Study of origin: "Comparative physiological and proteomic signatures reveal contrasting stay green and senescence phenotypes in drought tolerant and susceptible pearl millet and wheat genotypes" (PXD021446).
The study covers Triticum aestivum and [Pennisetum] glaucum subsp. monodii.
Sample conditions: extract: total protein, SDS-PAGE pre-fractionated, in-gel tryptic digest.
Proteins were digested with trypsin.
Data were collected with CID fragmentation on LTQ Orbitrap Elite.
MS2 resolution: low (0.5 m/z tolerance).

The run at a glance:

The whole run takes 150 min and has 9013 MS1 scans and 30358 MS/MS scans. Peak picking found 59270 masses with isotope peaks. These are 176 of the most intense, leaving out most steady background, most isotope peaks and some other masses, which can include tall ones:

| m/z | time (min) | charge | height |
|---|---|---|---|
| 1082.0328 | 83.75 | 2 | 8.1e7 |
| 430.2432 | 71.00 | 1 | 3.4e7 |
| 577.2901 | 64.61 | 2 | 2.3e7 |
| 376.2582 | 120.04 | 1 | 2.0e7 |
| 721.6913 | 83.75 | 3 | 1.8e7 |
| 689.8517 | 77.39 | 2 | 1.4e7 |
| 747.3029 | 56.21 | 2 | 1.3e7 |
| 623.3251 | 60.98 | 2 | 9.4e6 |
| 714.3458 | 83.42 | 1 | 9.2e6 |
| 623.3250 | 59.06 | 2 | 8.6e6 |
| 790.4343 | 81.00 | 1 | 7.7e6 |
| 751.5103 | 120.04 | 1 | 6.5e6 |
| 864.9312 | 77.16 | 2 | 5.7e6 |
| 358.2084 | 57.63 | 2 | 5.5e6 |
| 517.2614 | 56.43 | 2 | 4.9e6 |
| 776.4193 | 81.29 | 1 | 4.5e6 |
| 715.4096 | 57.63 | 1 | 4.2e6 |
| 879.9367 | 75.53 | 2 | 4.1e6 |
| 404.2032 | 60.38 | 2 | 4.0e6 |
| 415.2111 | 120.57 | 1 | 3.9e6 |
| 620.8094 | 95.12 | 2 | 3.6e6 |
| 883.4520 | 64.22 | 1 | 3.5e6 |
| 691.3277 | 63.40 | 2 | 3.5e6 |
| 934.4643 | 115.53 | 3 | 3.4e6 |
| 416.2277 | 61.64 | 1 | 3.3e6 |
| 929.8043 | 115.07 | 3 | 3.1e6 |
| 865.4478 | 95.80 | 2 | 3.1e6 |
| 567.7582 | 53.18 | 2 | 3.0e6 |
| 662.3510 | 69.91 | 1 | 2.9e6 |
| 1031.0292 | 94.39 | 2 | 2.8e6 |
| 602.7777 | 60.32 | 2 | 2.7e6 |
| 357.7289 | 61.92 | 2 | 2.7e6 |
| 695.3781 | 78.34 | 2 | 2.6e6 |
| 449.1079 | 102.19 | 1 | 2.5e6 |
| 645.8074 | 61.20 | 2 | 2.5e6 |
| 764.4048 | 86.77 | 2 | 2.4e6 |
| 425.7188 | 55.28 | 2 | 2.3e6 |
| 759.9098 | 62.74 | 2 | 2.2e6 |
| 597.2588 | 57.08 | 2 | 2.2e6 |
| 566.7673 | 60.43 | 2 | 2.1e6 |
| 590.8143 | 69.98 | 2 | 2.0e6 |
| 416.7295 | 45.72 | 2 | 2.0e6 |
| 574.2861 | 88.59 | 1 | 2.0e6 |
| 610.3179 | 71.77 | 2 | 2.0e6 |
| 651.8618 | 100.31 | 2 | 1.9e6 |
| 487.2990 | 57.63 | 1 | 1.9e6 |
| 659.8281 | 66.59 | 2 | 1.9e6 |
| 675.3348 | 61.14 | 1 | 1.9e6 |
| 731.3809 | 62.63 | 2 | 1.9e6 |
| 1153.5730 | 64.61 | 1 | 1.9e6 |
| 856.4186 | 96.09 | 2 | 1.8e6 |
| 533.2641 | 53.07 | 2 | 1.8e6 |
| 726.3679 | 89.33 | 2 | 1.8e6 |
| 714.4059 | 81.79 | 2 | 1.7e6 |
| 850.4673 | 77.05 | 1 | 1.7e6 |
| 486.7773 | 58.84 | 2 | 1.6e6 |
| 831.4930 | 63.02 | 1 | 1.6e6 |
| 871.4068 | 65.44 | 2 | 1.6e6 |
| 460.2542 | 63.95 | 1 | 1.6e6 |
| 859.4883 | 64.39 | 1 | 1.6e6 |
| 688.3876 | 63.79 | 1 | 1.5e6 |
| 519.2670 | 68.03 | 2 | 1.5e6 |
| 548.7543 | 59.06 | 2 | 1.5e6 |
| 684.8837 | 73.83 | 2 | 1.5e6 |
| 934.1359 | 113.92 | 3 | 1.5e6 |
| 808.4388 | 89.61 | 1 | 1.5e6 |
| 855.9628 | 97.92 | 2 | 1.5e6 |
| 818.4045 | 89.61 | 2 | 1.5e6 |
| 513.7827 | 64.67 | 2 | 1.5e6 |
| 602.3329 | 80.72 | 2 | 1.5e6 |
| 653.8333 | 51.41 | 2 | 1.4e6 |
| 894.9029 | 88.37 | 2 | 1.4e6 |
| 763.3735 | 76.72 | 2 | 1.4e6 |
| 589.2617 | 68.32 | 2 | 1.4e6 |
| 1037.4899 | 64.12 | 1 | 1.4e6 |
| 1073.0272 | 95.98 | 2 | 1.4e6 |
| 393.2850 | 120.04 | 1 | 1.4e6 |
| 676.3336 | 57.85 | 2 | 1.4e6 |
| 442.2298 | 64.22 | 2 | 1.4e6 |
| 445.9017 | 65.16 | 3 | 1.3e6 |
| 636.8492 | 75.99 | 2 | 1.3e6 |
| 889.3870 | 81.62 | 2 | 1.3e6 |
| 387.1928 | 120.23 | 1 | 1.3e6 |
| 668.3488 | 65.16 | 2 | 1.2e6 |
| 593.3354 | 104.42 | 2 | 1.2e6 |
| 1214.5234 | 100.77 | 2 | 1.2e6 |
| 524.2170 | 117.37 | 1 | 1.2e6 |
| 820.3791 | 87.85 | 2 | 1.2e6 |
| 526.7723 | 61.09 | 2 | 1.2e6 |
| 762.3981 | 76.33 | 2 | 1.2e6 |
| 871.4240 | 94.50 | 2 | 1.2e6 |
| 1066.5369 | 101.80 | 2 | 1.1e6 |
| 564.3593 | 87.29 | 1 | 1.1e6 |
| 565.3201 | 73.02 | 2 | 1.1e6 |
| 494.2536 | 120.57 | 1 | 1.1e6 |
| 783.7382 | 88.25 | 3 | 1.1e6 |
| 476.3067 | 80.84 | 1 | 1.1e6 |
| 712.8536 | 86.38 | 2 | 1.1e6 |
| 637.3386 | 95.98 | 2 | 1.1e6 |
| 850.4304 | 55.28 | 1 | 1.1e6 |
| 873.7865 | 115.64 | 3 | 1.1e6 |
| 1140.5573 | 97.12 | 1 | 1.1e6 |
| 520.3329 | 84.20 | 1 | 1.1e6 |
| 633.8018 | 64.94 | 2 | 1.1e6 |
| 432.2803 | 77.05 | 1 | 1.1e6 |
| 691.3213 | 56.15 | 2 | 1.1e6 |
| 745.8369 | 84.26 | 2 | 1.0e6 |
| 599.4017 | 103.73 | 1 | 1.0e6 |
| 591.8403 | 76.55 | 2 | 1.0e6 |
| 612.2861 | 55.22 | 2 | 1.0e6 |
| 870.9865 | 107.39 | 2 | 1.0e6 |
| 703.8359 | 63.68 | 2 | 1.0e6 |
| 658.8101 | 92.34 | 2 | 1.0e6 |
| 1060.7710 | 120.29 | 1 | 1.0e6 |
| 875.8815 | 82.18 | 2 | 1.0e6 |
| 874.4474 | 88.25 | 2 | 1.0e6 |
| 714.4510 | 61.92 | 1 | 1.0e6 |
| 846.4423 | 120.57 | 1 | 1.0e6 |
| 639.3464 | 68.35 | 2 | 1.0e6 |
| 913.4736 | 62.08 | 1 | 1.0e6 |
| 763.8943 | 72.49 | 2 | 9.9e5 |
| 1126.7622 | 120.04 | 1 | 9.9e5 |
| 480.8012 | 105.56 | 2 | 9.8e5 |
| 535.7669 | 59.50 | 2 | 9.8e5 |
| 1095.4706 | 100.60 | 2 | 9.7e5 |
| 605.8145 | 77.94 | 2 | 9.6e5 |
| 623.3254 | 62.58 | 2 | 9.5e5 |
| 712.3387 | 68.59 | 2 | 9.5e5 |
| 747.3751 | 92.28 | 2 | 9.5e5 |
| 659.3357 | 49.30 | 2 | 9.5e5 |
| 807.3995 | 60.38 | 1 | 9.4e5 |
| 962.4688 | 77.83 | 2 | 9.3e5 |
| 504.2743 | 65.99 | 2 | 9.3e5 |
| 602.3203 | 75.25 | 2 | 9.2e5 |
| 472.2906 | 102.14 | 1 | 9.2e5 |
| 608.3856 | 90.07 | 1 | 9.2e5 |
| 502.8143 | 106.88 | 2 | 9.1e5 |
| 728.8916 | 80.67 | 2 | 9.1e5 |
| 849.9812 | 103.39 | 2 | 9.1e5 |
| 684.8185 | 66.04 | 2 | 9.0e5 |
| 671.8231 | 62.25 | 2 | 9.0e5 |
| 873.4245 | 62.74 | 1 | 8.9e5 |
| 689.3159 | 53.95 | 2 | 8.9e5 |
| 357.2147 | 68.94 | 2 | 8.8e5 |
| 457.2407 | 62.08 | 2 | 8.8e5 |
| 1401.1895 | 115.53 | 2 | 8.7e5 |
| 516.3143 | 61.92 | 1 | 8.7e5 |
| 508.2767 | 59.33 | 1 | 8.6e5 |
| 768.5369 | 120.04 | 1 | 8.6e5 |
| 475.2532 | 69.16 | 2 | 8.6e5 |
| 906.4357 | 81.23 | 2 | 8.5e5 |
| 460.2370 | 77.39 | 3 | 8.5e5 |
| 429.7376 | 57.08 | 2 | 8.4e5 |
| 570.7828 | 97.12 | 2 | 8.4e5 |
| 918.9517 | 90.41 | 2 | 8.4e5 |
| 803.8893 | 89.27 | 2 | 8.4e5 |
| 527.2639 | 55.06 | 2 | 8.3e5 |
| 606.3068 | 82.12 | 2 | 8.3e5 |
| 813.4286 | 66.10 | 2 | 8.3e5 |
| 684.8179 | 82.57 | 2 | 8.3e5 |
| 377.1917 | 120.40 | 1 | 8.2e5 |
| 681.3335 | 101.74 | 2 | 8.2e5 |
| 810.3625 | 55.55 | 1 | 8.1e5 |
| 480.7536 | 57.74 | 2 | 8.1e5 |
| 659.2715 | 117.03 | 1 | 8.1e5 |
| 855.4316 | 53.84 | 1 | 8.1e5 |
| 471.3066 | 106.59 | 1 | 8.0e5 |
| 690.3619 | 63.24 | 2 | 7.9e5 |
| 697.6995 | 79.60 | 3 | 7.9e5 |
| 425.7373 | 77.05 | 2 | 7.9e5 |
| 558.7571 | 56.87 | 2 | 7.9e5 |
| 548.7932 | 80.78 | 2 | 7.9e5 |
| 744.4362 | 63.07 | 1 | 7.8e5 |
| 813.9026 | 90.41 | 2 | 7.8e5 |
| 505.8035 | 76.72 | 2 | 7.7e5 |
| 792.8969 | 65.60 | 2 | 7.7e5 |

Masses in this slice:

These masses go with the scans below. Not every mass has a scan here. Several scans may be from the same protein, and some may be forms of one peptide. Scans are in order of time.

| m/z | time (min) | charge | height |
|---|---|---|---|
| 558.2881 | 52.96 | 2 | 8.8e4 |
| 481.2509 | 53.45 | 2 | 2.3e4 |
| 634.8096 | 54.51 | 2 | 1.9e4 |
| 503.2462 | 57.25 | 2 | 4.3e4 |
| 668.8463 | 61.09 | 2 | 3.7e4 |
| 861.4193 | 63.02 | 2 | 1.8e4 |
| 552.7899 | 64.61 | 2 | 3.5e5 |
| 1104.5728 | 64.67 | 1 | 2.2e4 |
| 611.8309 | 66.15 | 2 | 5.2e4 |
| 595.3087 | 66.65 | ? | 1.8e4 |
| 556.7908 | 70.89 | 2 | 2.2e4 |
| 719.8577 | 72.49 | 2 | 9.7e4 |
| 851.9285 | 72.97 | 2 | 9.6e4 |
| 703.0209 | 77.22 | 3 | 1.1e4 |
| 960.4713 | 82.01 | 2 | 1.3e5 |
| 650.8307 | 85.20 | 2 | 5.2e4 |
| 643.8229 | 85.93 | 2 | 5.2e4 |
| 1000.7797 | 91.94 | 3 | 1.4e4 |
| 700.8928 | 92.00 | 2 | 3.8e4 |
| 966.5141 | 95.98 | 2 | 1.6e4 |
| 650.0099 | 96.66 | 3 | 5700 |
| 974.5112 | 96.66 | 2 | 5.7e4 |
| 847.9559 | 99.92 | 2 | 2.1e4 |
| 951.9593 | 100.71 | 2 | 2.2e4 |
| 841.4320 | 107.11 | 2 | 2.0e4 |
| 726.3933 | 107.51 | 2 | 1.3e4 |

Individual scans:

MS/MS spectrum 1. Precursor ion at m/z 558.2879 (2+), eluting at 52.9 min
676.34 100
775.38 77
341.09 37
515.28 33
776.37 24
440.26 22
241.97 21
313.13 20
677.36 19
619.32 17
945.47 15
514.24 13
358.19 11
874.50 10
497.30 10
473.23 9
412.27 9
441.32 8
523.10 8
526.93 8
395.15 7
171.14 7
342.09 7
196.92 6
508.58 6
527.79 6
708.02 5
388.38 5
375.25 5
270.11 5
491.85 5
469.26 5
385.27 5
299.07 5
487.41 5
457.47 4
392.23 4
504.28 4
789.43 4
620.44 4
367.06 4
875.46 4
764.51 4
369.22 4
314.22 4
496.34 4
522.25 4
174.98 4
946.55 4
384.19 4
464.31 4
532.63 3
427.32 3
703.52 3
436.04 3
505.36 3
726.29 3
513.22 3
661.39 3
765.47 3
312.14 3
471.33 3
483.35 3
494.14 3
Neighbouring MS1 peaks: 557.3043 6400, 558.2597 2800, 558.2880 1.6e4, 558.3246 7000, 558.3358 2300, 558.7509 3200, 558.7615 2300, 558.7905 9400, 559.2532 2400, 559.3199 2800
Call: VAAVVGDEAER (0.99)
Protein: DUF6817 domain-containing protein (CFC21_085571, A0A9R1L8K2, Triticum aestivum)
Marked peaks: b2 (171.14), b3 (241.97), a4 (313.13), b4 (341.09), y3-NH3 (358.19), y3 (375.25), a5 (412.27), b5 (440.26), b5 M+1 (441.32), y9(2+) (473.23), b6 (497.30), y4 (504.28), y5 (619.32), y5 M+1 (620.44), y6 (676.34), y6 M+1 (677.36), y7 (775.38), y7 M+1 (776.37), y8 (874.50), y8 M+1 (875.46), y9 (945.47), y9 M+1 (946.55)

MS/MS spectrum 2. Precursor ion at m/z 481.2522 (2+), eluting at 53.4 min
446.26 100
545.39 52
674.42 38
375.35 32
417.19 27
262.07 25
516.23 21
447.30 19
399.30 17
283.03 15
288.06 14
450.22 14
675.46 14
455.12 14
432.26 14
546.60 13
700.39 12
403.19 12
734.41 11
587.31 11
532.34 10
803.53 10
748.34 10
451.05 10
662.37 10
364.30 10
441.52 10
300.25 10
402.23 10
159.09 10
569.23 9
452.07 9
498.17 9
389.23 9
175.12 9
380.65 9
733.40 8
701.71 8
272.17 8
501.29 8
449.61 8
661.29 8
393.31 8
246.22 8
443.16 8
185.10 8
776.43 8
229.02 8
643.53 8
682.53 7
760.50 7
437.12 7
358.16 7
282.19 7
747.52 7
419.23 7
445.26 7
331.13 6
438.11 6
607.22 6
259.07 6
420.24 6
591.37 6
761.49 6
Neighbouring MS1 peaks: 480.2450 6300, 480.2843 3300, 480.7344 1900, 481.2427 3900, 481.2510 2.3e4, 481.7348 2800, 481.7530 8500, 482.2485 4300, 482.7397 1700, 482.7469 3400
Call: TGEEVALSR (0.99)
Protein: DUF6817 domain-containing protein (CFC21_085571, A0A9R1L8K2, Triticum aestivum)
Marked peaks: b2 (159.09), y1 (175.12), y2 (262.07), b3 (288.06), y3-NH3 (358.16), y3 (375.35), a4 (389.23), y7(2+) (402.23), b4 (417.19), y4 (446.26), y4 M+1 (447.30), b5-H2O (498.17), b5 (516.23), y5 (545.39), b6-H2O (569.23), b6 (587.31), y6 (674.42), y6 M+1 (675.46), b7 (700.39), y7 (803.53)

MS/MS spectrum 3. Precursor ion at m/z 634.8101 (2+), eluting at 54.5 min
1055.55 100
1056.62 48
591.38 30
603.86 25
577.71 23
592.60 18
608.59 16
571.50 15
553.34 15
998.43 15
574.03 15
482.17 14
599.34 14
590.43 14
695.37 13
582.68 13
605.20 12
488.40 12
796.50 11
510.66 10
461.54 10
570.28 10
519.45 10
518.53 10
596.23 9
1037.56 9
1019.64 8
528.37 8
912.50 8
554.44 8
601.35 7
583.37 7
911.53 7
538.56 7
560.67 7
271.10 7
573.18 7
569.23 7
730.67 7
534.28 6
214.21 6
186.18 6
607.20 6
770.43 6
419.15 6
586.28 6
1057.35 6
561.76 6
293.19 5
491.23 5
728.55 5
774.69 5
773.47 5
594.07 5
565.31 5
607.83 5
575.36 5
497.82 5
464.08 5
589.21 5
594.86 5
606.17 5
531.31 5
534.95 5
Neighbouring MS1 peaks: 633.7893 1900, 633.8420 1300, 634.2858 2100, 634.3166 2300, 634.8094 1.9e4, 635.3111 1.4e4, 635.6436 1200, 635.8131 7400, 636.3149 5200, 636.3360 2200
Call: NVGSDTAAAYTAK (0.99)
Protein: Subtilisin-like protease (LOC123145758, A0A3B6QMB4, Triticum aestivum)
Marked peaks: a2 (186.18), b2 (214.21), b3 (271.10), y4 (482.17), y11-H2O(2+) (519.45), y11(2+) (528.37), y5 (553.34), b6 (574.03), y12(2+) (577.71), y7 (695.37), b9-NH3 (770.43), y8 (796.50), y9 (911.53), y10 (998.43), y11-H2O (1037.56), y11 (1055.55), y11 M+1 (1056.62)

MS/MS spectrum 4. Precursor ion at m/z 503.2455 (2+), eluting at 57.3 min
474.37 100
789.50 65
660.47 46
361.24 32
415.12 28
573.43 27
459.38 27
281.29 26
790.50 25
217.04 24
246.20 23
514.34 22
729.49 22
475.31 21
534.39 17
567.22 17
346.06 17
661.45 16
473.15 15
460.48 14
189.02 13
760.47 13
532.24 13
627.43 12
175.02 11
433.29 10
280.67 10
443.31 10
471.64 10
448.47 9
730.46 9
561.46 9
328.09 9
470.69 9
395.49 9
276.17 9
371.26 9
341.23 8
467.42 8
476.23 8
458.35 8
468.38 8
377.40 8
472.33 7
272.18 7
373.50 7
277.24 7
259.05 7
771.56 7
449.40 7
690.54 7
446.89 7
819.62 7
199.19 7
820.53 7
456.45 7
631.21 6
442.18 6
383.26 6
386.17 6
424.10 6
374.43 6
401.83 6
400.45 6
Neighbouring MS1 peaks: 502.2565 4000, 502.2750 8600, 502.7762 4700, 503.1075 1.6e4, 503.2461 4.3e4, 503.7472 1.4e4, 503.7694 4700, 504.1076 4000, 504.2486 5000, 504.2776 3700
Call: SEESVLDAR (0.99)
Protein: DUF6817 domain-containing protein (CFC21_085571, A0A9R1L8K2, Triticum aestivum)
Marked peaks: y1 (175.02), b2-H2O (199.19), b2 (217.04), y2 (246.20), b3-H2O (328.09), b3 (346.06), y3 (361.24), y7(2+) (395.49), b4-H2O (415.12), b4 (433.29), y4 (474.37), y4 M+1 (475.31), b5-H2O (514.34), b5 (532.24), y5 (573.43), b6-H2O (627.43), y6 (660.47), y6 M+1 (661.45), b7 (760.47), y7 (789.50), y7 M+1 (790.50)

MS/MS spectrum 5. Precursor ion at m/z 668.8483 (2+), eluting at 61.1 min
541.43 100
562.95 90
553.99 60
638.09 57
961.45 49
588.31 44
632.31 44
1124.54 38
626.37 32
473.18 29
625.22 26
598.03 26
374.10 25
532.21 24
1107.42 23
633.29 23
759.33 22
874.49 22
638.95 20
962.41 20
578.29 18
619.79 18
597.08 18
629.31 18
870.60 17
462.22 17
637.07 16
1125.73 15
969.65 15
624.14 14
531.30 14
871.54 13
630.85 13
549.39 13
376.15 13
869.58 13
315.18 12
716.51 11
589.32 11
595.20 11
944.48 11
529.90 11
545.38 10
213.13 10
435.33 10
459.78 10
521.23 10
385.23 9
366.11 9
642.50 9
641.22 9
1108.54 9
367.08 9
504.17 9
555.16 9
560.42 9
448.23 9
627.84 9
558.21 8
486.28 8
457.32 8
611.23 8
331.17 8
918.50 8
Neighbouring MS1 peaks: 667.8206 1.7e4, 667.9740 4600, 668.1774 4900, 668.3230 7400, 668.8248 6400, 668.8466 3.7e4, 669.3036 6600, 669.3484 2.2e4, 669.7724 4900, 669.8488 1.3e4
Call: VLYSDK[Carbamyl]DVQAR (0.90)
Protein: Ureidoglycolate hydrolase (LOC123119505, A0A3B6MLC5, Triticum aestivum)
Marked peaks: b2 (213.13), y3 (374.10), b3 (376.15), a4 (435.33), y4 (473.18), y9-H2O(2+) (553.99), y9(2+) (562.95), b5 (578.29), y5 (588.31), y5 M+1 (589.32), y6 (759.33), y7 (874.49), y8-NH3 (944.48), y8 (961.45), y8 M+1 (962.41), y9 (1124.54), y9 M+1 (1125.73)

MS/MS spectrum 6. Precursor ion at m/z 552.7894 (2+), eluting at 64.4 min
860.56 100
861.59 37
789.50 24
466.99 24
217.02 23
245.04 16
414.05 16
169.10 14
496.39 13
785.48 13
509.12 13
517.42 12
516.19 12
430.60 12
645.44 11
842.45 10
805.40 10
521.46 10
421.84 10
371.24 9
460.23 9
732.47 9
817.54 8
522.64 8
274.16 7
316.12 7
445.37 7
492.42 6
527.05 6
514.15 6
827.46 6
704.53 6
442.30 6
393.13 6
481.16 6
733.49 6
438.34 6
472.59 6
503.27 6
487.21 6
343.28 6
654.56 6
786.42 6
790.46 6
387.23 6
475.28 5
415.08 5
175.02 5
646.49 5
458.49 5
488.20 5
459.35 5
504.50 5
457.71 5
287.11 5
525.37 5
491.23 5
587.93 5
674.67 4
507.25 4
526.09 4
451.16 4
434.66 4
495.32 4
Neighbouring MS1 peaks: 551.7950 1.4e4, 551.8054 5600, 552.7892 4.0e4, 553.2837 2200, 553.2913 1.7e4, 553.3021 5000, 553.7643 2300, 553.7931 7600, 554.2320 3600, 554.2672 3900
Call: LMAGSEELVR (0.99)
Protein: Ureidoglycolate hydrolase (LOC123119505, A0A3B6MLC5, Triticum aestivum)
Marked peaks: y1 (175.02), a2 (217.02), b2 (245.04), y2 (274.16), b3 (316.12), y3 (387.23), b5-H2O (442.30), b5 (460.23), y9(2+) (496.39), y4 (516.19), y5 (645.44), y5 M+1 (646.49), y6 (732.47), y7 (789.50), y7 M+1 (790.46), y8-H2O (842.45), y8 (860.56), y8 M+1 (861.59)

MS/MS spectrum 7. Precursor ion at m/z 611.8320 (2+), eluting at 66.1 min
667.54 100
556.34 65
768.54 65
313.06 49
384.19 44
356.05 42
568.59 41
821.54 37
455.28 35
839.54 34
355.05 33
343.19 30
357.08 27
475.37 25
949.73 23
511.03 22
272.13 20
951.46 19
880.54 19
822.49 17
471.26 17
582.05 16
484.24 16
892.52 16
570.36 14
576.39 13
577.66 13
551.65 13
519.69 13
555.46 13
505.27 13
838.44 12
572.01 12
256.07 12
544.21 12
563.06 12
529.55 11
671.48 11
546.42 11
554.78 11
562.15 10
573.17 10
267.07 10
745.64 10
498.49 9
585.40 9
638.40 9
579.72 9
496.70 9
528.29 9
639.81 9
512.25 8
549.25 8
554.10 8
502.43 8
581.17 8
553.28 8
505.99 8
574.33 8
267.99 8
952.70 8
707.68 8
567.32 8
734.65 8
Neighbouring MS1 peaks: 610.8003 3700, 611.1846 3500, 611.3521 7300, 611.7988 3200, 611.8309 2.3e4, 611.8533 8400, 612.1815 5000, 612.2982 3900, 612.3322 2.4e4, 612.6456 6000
Call: [Acetyl]-AAAGAATPVGAAPR (0.99)
Protein: histone deacetylase (CAMPLR22A2D_LOCUS1673, A0A7H4LEN1, Triticum aestivum)
Marked peaks: b3 (256.07), y2 (272.13), b4 (313.06), y3 (343.19), b5 (384.19), b6 (455.28), y5 (471.26), y11(2+) (484.24), y6-NH3 (553.28), y13(2+) (555.46), b7 (556.34), y6 (570.36), y7 (667.54), y8 (768.54), y9 (839.54), b11 (880.54), y10-H2O (892.52), b12 (951.46)

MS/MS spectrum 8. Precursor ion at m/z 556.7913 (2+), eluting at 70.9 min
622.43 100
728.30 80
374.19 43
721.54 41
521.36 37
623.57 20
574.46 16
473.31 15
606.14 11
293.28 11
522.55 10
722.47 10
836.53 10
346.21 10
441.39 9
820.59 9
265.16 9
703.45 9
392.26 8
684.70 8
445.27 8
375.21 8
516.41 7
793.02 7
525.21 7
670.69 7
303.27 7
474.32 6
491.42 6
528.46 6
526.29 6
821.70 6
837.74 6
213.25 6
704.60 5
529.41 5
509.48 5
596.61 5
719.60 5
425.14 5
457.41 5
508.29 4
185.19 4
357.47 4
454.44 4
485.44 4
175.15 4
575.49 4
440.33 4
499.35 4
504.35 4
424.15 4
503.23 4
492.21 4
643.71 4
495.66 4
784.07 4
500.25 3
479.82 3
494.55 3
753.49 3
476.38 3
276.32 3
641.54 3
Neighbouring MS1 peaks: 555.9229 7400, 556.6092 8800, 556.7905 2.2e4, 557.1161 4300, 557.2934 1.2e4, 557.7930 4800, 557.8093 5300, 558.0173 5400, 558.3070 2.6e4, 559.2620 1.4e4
Call: EYVVTFAQR (0.99)
Protein: Subtilisin-like protease (LOC123145758, A0A3B6QMB4, Triticum aestivum)
Marked peaks: y1 (175.15), a2 (265.16), b2 (293.28), y2 (303.27), y3 or b3-H2O (374.19), b3 (392.26), b4-H2O (473.31), b4-H2O M+1 (474.32), b4 (491.42), y4-NH3 (504.35), y4 (521.36), y4 M+1 (522.55), b5-H2O (574.46), b5-H2O M+1 (575.49), y5 (622.43), y5 M+1 (623.57), y6-H2O (703.45), y6-H2O M+1 (704.60), y6 (721.54), y6 M+1 (722.47), y7 (820.59), y7 M+1 (821.70)

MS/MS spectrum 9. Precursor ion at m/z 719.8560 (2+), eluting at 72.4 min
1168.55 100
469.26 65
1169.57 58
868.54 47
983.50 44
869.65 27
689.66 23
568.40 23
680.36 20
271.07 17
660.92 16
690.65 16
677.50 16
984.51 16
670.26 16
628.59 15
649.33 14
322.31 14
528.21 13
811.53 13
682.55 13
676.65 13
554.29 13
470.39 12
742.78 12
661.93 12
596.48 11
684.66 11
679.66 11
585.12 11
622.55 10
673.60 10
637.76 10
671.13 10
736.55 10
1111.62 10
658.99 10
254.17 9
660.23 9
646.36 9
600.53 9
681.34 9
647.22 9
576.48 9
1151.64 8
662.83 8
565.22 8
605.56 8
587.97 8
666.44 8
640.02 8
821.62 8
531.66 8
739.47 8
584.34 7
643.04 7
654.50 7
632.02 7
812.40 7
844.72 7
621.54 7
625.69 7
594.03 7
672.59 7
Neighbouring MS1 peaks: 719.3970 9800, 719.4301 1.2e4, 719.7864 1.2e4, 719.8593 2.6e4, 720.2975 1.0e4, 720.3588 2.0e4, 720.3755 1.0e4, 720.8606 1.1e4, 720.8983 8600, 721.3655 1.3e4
Call: VK[Carbamyl]GQDGNEVFFR (0.90)
Protein: Small ubiquitin-related modifier (CFC21_049394, A0A9R1G3B7, Triticum aestivum)
Marked peaks: b2-NH3 (254.17), b2 (271.07), y2 (322.31), y3 (469.26), y3 M+1 (470.39), b5-NH3 (554.29), y4 (568.40), y10(2+) (585.12), b6 (628.59), y5-NH3 (680.36), y5-NH3 M+1 (681.34), y6 (811.53), y6 M+1 (812.40), y7 (868.54), y7 M+1 (869.65), y8 (983.50), y8 M+1 (984.51), y9 (1111.62), y10-NH3 (1151.64), y10 (1168.55), y10 M+1 (1169.57)

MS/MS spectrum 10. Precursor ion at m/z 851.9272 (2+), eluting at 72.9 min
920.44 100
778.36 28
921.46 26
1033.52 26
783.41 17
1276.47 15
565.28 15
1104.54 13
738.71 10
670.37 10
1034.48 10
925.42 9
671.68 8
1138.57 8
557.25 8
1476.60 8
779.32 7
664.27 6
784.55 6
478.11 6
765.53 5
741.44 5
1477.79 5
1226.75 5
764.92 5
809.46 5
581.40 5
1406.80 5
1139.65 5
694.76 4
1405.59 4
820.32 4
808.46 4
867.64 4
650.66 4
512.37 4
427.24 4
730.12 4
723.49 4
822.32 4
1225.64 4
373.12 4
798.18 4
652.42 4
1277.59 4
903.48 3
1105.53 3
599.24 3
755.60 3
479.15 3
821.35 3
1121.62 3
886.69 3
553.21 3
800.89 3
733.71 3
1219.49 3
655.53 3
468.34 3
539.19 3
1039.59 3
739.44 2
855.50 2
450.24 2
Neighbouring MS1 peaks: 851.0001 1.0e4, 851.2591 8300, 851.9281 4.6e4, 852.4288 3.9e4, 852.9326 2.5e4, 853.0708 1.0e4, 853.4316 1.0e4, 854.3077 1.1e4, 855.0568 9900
Call: LIAEGDAIAANVSSEDK (0.99)
Protein: Uncharacterized protein (CFC21_048479, A0A9R1FZP1, Triticum aestivum)
Marked peaks: y3-H2O (373.12), b4 (427.24), y4 (478.11), y5 (565.28), b6-H2O (581.40), b6 (599.24), b7-H2O (652.42), y6 (664.27), b7 (670.37), y15(2+) (738.71), b8-H2O (765.53), y7 (778.36), y7 M+1 (779.32), b8 (783.41), b8 M+1 (784.55), y9-NH3 (903.48), y9 (920.44), y9 M+1 (921.46), b10 (925.42), y10 (1033.52), y10 M+1 (1034.48), b11 (1039.59), y11 (1104.54), y11 M+1 (1105.53), b12-NH3 (1121.62), b12 (1138.57), b12 M+1 (1139.65), y12 (1219.49), b13 (1225.64), y13 (1276.47), y13 M+1 (1277.59), y14 (1405.59), y15 (1476.60), y15 M+1 (1477.79)

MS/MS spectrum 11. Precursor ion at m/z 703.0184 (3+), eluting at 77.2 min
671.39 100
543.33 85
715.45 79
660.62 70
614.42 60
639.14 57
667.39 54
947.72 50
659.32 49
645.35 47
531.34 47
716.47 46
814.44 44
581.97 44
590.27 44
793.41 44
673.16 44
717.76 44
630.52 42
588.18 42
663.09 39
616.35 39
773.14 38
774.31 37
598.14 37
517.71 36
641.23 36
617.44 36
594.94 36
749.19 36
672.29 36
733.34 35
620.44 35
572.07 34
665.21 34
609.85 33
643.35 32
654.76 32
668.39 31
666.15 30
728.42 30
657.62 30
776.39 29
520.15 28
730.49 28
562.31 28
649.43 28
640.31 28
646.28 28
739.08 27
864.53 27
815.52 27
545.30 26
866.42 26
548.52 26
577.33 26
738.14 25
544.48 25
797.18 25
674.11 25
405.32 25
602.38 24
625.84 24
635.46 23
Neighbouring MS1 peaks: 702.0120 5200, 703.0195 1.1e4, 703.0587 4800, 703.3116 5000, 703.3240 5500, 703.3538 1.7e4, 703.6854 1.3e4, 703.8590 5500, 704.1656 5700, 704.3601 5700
Call: NVGSDTAAAYTAK[Carbamyl]VTAPDGVR (0.35)
Protein: Subtilisin-like protease (LOC123145758, A0A3B6QMB4, Triticum aestivum), if the peptide is right
Marked peaks: y5 (543.33), y5 M+1 (544.48), y6 (614.42), b7 (645.35), y7 (715.45), y8 (814.44), y8 M+1 (815.52), y19(2+) (947.72)

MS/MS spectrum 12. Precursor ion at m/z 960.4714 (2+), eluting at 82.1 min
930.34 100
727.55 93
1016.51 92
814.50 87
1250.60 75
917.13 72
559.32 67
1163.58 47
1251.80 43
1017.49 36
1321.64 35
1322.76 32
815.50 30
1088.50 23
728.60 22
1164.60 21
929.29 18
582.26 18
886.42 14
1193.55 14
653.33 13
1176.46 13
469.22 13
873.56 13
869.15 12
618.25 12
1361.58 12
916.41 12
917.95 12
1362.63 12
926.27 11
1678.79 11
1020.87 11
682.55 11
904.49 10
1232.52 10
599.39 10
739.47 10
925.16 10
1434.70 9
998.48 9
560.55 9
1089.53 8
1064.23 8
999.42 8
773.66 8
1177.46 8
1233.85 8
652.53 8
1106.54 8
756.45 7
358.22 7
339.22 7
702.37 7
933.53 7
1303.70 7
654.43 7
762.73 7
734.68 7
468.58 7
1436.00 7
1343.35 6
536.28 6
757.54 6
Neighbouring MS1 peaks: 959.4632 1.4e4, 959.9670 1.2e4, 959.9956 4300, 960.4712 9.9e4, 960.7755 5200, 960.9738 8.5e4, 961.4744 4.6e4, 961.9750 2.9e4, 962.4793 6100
Call: QIDELASFSDSPAPSVTR (0.99)
Protein: Ureidoglycolate hydrolase (LOC123119505, A0A3B6MLC5, Triticum aestivum)
Marked peaks: b3-H2O (339.22), y3-NH3 (358.22), b4-NH3 (469.22), y5 (559.32), b5-NH3 (582.26), b5 (599.39), b6-NH3 (653.33), b6-NH3 M+1 (654.43), y7 (727.55), y7 M+1 (728.60), b7-H2O (739.47), y8 (814.50), y8 M+1 (815.50), b8-H2O (886.42), b8 (904.49), y10-H2O (998.48), y10 (1016.51), y10 M+1 (1017.49), b10-H2O (1088.50), b10-H2O M+1 (1089.53), b10 (1106.54), y11 (1163.58), y11 M+1 (1164.60), b11-NH3 (1176.46), b11-NH3 M+1 (1177.46), b11 (1193.55), y12-H2O (1232.52), y12 (1250.60), y13-H2O (1303.70), y13 (1321.64), y13 M+1 (1322.76), b13 (1361.58), b13 M+1 (1362.63), y14 (1434.70), y16 (1678.79)

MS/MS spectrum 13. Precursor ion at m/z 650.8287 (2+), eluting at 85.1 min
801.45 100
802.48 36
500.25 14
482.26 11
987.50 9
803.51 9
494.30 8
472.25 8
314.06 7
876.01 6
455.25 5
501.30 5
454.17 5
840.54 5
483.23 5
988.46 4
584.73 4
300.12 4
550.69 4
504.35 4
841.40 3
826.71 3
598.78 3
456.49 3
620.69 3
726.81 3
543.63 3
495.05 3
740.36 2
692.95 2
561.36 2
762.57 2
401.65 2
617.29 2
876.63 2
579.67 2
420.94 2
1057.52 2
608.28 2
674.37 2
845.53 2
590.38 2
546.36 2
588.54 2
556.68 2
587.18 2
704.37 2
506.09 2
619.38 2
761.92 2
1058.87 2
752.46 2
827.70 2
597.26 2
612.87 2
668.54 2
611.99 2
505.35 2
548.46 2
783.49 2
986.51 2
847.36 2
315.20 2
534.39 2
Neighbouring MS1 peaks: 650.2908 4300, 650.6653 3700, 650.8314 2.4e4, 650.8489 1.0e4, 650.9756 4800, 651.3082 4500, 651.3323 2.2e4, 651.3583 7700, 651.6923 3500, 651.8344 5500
Call: EALWPSLEEAR (0.99)
Protein: fructokinase (LOC123071743, A0A9R1FNJ6, Triticum aestivum)
Marked peaks: b3 (314.06), a4 (472.25), b4-H2O (482.26), y8(2+) (494.30), b4 (500.25), b4 M+1 (501.30), y4 (504.35), y4 M+1 (505.35), y5 (617.29), y7 (801.45), y7 M+1 (802.48), y8 (987.50), y8 M+1 (988.46)

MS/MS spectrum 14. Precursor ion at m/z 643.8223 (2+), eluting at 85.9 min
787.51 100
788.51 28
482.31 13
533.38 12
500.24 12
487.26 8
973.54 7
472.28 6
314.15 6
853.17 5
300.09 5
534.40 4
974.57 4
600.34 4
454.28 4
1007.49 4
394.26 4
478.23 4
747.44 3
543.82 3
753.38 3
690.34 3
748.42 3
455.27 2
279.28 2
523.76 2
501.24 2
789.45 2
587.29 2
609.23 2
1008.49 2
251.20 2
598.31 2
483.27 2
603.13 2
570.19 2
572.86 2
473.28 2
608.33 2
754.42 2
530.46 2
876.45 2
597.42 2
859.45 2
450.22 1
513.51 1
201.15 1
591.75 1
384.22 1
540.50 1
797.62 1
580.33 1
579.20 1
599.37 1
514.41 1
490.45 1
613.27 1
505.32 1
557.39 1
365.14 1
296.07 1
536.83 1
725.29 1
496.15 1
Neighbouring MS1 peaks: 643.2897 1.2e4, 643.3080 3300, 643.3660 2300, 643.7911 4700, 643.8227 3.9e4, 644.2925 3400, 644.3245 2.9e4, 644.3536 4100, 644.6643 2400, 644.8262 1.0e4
Call: EALWPSLDEAR (0.99)
Protein: a variant or close relative of fructokinase (LOC123071743, A0A9R1FNJ6, Triticum aestivum)
Marked peaks: b3 (314.15), y7(2+) (394.26), y8-H2O(2+) (478.23), b4-H2O (482.31), b4-H2O M+1 (483.27), y8(2+) (487.26), b4 (500.24), b4 M+1 (501.24), y9(2+) (543.82), y6 (690.34), y7 (787.51), y7 M+1 (788.51), y8 (973.54), y8 M+1 (974.57)

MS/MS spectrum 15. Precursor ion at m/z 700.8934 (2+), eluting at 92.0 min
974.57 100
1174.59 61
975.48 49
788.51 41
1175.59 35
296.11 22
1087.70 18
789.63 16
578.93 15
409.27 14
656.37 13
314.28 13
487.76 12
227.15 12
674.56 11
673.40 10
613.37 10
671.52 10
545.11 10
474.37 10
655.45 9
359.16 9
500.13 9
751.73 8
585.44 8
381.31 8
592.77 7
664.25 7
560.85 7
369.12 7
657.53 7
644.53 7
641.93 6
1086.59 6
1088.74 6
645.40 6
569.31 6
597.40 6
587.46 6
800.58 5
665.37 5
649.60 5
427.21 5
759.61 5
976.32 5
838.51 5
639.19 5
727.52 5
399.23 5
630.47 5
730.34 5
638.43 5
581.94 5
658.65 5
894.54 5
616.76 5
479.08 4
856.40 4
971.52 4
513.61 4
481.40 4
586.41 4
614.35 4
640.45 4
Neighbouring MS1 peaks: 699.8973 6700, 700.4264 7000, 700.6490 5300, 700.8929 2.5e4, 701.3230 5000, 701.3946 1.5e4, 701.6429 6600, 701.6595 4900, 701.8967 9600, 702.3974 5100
Call: ILSIWDQADIVK (0.99)
Protein: fructokinase (LOC123071743, A0A9R1FNJ6, Triticum aestivum)
Marked peaks: b2 (227.15), b3-H2O (296.11), b3 (314.28), y3 (359.16), a4 (399.23), b4-H2O (409.27), b4 (427.21), y4 (474.37), y8(2+) (487.76), y5 (545.11), y10-H2O(2+) (578.93), a5 (585.44), b5 (613.37), b5 M+1 (614.35), y11(2+) (644.53), y6-H2O (655.45), y6-NH3 (656.37), y6-NH3 M+1 (657.53), y6 (673.40), y7 (788.51), y7 M+1 (789.63), b7-H2O (838.51), b7 (856.40), y8 (974.57), y8 M+1 (975.48), y9 (1087.70), y9 M+1 (1088.74), y10 (1174.59), y10 M+1 (1175.59)

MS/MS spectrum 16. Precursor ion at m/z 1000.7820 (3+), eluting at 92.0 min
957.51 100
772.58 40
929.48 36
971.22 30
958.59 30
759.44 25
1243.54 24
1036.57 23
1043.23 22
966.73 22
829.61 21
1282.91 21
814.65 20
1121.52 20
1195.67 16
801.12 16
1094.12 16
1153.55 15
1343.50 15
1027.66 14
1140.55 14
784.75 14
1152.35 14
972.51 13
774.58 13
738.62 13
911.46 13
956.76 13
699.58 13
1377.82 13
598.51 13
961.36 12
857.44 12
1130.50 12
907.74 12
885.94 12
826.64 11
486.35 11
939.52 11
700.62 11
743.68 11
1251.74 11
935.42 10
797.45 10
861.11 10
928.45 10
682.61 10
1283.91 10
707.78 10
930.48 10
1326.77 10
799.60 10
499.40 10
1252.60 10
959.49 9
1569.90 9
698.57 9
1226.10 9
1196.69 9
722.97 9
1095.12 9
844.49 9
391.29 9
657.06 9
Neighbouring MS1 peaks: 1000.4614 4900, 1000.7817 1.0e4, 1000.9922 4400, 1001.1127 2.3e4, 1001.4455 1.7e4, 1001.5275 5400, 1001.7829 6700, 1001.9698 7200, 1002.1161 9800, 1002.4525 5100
Call: LRAEQTPDELEMEDGDEIDAMLHQTGG (0.90)
Protein: Small ubiquitin-related modifier (CFC21_049394, A0A9R1G3B7, Triticum aestivum)
Marked peaks: y5 (499.40), b5 (598.51), b6 (699.58), y8-NH3 (797.45), y8 (814.65), b14(2+) (829.61), b8 or y9-H2O (911.46), y9 (929.48), y9 M+1 (930.48), b17-H2O(2+) (971.22), b18-H2O(2+) (1027.66), b18(2+) or y19-H2O(2+) (1036.57), b19(2+) or y20-H2O(2+) (1094.12), b10 or y11-H2O (1153.55), b22(2+) (1251.74), y13 (1343.50)

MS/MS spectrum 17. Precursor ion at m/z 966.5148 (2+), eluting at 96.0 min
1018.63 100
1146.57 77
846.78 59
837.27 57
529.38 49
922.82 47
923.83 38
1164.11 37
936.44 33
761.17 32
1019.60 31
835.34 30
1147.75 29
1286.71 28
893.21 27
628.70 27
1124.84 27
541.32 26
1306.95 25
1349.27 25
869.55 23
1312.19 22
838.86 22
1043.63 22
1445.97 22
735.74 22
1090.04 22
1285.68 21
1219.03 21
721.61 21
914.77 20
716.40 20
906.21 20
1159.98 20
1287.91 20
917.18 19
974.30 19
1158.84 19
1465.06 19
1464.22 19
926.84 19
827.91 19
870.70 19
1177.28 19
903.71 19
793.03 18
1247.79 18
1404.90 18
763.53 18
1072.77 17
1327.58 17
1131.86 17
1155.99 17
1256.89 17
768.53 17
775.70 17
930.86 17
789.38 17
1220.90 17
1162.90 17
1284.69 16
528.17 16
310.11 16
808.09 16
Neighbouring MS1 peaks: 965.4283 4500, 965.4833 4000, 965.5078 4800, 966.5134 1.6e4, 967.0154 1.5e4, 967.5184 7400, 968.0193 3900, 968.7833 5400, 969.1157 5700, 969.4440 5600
Call: IQQVDTTGAGDAFVGALLR (0.99)
Protein: a variant or close relative of fructokinase (LOC123071743, A0A9R1FNJ6, Triticum aestivum)
Marked peaks: y5 (529.38), y6 (628.70), b7-H2O (768.53), y7 (775.70), y8 (846.78), y10 (1018.63), y10 M+1 (1019.60), y12 (1146.57), y12 M+1 (1147.75), y13 (1247.79), b13-H2O (1286.71)

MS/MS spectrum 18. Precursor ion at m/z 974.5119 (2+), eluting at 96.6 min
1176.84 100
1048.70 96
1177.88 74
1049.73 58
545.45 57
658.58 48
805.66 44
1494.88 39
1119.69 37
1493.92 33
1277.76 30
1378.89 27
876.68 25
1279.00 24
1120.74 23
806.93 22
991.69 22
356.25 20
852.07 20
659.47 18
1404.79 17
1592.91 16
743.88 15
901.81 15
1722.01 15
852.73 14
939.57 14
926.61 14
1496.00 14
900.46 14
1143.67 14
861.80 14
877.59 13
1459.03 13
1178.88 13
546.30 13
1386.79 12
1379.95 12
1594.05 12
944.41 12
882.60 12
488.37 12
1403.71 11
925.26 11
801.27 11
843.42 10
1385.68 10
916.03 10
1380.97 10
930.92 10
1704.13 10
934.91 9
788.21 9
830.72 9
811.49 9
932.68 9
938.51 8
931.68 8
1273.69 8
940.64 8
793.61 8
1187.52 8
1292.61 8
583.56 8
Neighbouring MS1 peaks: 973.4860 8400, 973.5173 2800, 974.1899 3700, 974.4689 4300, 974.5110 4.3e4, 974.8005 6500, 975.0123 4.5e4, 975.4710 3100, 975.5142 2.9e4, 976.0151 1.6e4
Call: VQQVDTTGAGDAFIGSLLR (0.99)
Protein: fructokinase (LOC123071743, A0A9R1FNJ6, Triticum aestivum)
Marked peaks: b3 (356.25), y4 (488.37), y5 (545.45), y5 M+1 (546.30), y6 (658.58), y6 M+1 (659.47), y16-H2O(2+) (788.21), y7 (805.66), b8-H2O (811.49), y17-H2O(2+) (852.07), y8 (876.68), y8 M+1 (877.59), b9-H2O (882.60), b9 (900.46), y18(2+) (925.26), b10-H2O (939.57), b10-H2O M+1 (940.64), y9 (991.69), y10 (1048.70), y10 M+1 (1049.73), y11 (1119.69), y11 M+1 (1120.74), b12 (1143.67), y12 (1176.84), y12 M+1 (1177.88), b13-NH3 (1273.69), y13 (1277.76), y14 (1378.89), y14 M+1 (1379.95), b14-NH3 (1386.79), b14 (1403.71), y15 (1493.92), y16 (1592.91), y16 M+1 (1594.05)

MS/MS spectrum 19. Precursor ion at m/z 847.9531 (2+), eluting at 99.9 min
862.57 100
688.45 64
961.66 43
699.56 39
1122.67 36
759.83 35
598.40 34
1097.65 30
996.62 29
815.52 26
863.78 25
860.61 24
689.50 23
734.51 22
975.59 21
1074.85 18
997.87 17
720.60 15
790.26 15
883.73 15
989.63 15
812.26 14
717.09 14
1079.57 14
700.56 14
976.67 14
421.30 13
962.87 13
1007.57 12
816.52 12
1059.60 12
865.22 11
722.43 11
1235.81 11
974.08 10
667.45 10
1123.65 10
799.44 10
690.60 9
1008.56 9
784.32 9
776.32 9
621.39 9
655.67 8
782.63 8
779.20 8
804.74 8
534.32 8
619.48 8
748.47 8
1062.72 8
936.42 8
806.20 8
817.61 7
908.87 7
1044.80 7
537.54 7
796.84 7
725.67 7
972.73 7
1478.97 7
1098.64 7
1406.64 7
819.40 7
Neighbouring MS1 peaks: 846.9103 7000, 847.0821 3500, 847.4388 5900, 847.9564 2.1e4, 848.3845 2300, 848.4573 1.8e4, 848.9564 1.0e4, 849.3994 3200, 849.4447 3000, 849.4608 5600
Call: DFTQELVYTPLVAAK (0.99)
Protein: Peptidase A1 domain-containing protein (LOC123062975, A0A3B6EN53, Triticum aestivum)
Marked peaks: y6 (598.40), b5 (621.39), y7 (699.56), y7 M+1 (700.56), y13(2+) (717.09), b6 (734.51), b7-H2O (815.52), y8 (862.57), y9 (961.66), b8 (996.62), y10 (1074.85), b9-H2O (1079.57), b9 (1097.65), b9 M+1 (1098.64)

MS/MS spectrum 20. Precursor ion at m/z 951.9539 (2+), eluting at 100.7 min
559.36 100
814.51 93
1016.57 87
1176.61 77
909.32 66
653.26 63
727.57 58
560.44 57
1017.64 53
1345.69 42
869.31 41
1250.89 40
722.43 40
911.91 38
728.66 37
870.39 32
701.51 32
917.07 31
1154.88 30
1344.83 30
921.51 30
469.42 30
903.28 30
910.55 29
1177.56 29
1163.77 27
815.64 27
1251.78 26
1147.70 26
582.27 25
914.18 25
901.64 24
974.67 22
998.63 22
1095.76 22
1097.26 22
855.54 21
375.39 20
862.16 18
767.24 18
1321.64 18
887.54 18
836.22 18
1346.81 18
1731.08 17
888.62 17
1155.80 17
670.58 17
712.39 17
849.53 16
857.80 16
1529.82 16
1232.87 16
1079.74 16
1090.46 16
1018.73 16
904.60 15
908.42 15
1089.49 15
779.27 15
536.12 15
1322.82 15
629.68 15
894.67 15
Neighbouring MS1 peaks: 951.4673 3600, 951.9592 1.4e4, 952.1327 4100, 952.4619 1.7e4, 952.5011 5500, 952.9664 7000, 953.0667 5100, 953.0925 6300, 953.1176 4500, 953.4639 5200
Relative to scan 12, the neutral mass is about 17.04 Da lighter. Recurring here: scan 12's y5, y7, y8, y10, y11, y12 and y13. Shifted by that mass: scan 12's b5 to 582.27, b8 to 887.54, b10 to 1089.49, b11 to 1176.61, b13 to 1344.83.
Call: [Gln->pyro-Glu]-QIDELASFSDSPAPSVTR (0.99)
Protein: Ureidoglycolate hydrolase (LOC123119505, A0A3B6MLC5, Triticum aestivum)
Marked peaks: y3 (375.39), b4 (469.42), y5 (559.36), b5 (582.27), b6 (653.26), a7 (712.39), b7-H2O (722.43), y7 (727.57), y8 (814.51), y8 M+1 (815.64), b8 (887.54), b9 (974.67), y10-H2O (998.63), y10 (1016.57), y10 M+1 (1017.64), b10 (1089.49), y11 (1163.77), b11 (1176.61), b11 M+1 (1177.56), y12 (1250.89), y12 M+1 (1251.78), y13 (1321.64), y13 M+1 (1322.82), b13 (1344.83)

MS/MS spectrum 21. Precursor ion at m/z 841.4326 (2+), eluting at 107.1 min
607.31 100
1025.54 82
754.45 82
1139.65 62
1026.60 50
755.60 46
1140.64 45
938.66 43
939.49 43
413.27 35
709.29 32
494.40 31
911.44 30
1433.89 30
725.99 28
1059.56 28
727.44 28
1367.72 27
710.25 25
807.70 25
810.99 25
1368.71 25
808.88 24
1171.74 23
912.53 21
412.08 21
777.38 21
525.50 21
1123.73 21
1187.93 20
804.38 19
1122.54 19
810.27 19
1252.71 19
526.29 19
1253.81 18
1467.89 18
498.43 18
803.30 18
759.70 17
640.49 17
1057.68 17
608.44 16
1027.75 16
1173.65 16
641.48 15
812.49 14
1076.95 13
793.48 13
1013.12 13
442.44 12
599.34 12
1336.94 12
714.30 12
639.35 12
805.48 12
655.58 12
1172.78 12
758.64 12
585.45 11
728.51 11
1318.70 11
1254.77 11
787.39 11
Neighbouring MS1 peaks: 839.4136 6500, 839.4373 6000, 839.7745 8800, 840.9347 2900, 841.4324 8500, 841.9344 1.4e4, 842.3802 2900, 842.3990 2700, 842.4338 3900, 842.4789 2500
Call: QSVDLNSIAFLFDGR (0.99)
Protein: a variant or close relative of Small ubiquitin-related modifier (CFC21_049394, A0A9R1G3B7, Triticum aestivum)
Marked peaks: y7(2+) or b4-NH3 (413.27), y4 (494.40), y5 (607.31), y5 M+1 (608.44), b6-H2O (639.35), b6-NH3 (640.49), b7-NH3 (727.44), b7-NH3 M+1 (728.51), y6 (754.45), y6 M+1 (755.60), b9-NH3 (911.44), b9-NH3 M+1 (912.53), y8 (938.66), y9 (1025.54), y9 M+1 (1026.60), b10-H2O (1057.68), y10 (1139.65), y10 M+1 (1140.64), b11-NH3 (1171.74), b11-NH3 M+1 (1172.78), y11 (1252.71), y11 M+1 (1253.81), b12-NH3 (1318.70), y12 (1367.72), y12 M+1 (1368.71)

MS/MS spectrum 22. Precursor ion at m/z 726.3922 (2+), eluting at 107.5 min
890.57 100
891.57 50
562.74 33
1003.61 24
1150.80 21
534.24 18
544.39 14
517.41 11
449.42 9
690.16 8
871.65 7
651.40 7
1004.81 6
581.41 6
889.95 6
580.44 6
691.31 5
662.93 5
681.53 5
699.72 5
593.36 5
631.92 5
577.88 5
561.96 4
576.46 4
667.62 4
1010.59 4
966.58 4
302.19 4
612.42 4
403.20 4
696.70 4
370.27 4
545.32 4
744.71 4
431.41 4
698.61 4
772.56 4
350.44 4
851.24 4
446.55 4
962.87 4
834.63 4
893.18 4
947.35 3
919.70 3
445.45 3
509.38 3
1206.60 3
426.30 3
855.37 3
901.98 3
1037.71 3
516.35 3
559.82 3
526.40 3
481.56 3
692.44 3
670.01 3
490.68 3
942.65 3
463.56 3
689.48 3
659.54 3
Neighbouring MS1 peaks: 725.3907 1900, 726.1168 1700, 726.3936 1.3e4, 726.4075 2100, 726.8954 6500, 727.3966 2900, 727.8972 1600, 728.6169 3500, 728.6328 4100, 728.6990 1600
Call: SDVFLPLVDAFTK (0.99)
Protein: Peptidase A1 domain-containing protein (CFC21_038024, A0A9R1FC35, Triticum aestivum)
Marked peaks: b3 (302.19), b4-H2O (431.41), b4 (449.42), a5 (534.24), b5-H2O (544.39), b5-H2O M+1 (545.32), b5 (562.74), y5 (581.41), b6 (659.54), b7 (772.56), b8 (871.65), y8 (890.57), y8 M+1 (891.57), y9 (1003.61), y9 M+1 (1004.81), y10 (1150.80)

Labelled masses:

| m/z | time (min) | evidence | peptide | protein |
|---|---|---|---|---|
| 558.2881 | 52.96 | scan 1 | VAAVVGDEAER | DUF6817 domain-containing protein (A0A9R1L8K2) |
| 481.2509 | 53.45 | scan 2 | TGEEVALSR | DUF6817 domain-containing protein (A0A9R1L8K2) |
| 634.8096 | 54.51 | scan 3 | NVGSDTAAAYTAK | Subtilisin-like protease (A0A3B6QMB4) |
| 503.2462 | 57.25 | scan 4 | SEESVLDAR | DUF6817 domain-containing protein (A0A9R1L8K2) |
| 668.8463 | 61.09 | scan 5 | VLYSDK[Carbamyl]DVQAR | Ureidoglycolate hydrolase (A0A3B6MLC5) |
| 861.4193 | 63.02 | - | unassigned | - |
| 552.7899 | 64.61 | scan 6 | LMAGSEELVR | Ureidoglycolate hydrolase (A0A3B6MLC5) |
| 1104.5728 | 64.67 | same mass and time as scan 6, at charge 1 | LMAGSEELVR | Ureidoglycolate hydrolase (A0A3B6MLC5) |
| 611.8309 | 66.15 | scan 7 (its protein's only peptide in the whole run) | [Acetyl]-AAAGAATPVGAAPR | histone deacetylase (A0A7H4LEN1) (rests on one peptide) |
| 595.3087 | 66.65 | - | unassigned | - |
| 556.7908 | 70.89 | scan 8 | EYVVTFAQR | Subtilisin-like protease (A0A3B6QMB4) |
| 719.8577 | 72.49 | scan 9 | VK[Carbamyl]GQDGNEVFFR | Small ubiquitin-related modifier (A0A9R1G3B7) |
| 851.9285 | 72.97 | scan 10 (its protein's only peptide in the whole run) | LIAEGDAIAANVSSEDK | Uncharacterized protein (A0A9R1FZP1) (rests on one peptide) |
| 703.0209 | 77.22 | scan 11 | NVGSDTAAAYTAK[Carbamyl]VTAPDGVR (only a guess) | Subtilisin-like protease (A0A3B6QMB4), if the peptide is right |
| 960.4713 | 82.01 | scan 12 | QIDELASFSDSPAPSVTR | Ureidoglycolate hydrolase (A0A3B6MLC5) |
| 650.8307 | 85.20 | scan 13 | EALWPSLEEAR | fructokinase (A0A9R1FNJ6) |
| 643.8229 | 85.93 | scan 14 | EALWPSLDEAR | a variant or close relative of fructokinase (A0A9R1FNJ6) |
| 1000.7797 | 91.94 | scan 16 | LRAEQTPDELEMEDGDEIDAMLHQTGG | Small ubiquitin-related modifier (A0A9R1G3B7) |
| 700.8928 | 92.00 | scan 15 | ILSIWDQADIVK | fructokinase (A0A9R1FNJ6) |
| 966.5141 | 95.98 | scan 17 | IQQVDTTGAGDAFVGALLR | a variant or close relative of fructokinase (A0A9R1FNJ6) |
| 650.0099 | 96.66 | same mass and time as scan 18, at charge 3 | VQQVDTTGAGDAFIGSLLR | fructokinase (A0A9R1FNJ6) |
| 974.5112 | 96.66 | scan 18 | VQQVDTTGAGDAFIGSLLR | fructokinase (A0A9R1FNJ6) |
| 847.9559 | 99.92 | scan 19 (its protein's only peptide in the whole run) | DFTQELVYTPLVAAK | Peptidase A1 domain-containing protein (A0A3B6EN53) (rests on one peptide) |
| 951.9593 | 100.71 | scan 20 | [Gln->pyro-Glu]-QIDELASFSDSPAPSVTR | Ureidoglycolate hydrolase (A0A3B6MLC5) |
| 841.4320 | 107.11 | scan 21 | QSVDLNSIAFLFDGR | a variant or close relative of Small ubiquitin-related modifier (A0A9R1G3B7) |
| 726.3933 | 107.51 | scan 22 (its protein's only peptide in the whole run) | SDVFLPLVDAFTK | Peptidase A1 domain-containing protein (A0A9R1FC35) (rests on one peptide) |

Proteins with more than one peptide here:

- Scans 1, 2 and 4: 3 peptides of DUF6817 domain-containing protein (CFC21_085571, A0A9R1L8K2, Triticum aestivum). These scans cover residues 101-111, 145-153 and 183-191 of its 422 residues.
- Scans 3 and 8: 2 peptides of Subtilisin-like protease (LOC123145758, A0A3B6QMB4, Triticum aestivum). These scans cover residues 749-761 and 787-795 of its 834 residues. Scan 11 may belong here too.
- Scans 5, 6, 12 and 20: 3 peptides of Ureidoglycolate hydrolase (LOC123119505, A0A3B6MLC5, Triticum aestivum). These scans cover residues 60-88 and 188-197 of its 465 residues.
- Scans 9, 16 and 21: 3 peptides of Small ubiquitin-related modifier (CFC21_049394, A0A9R1G3B7, Triticum aestivum) or of its close relatives.
- Scans 13, 14, 15, 17 and 18: 5 peptides of fructokinase (LOC123071743, A0A9R1FNJ6, Triticum aestivum) or of its close relatives.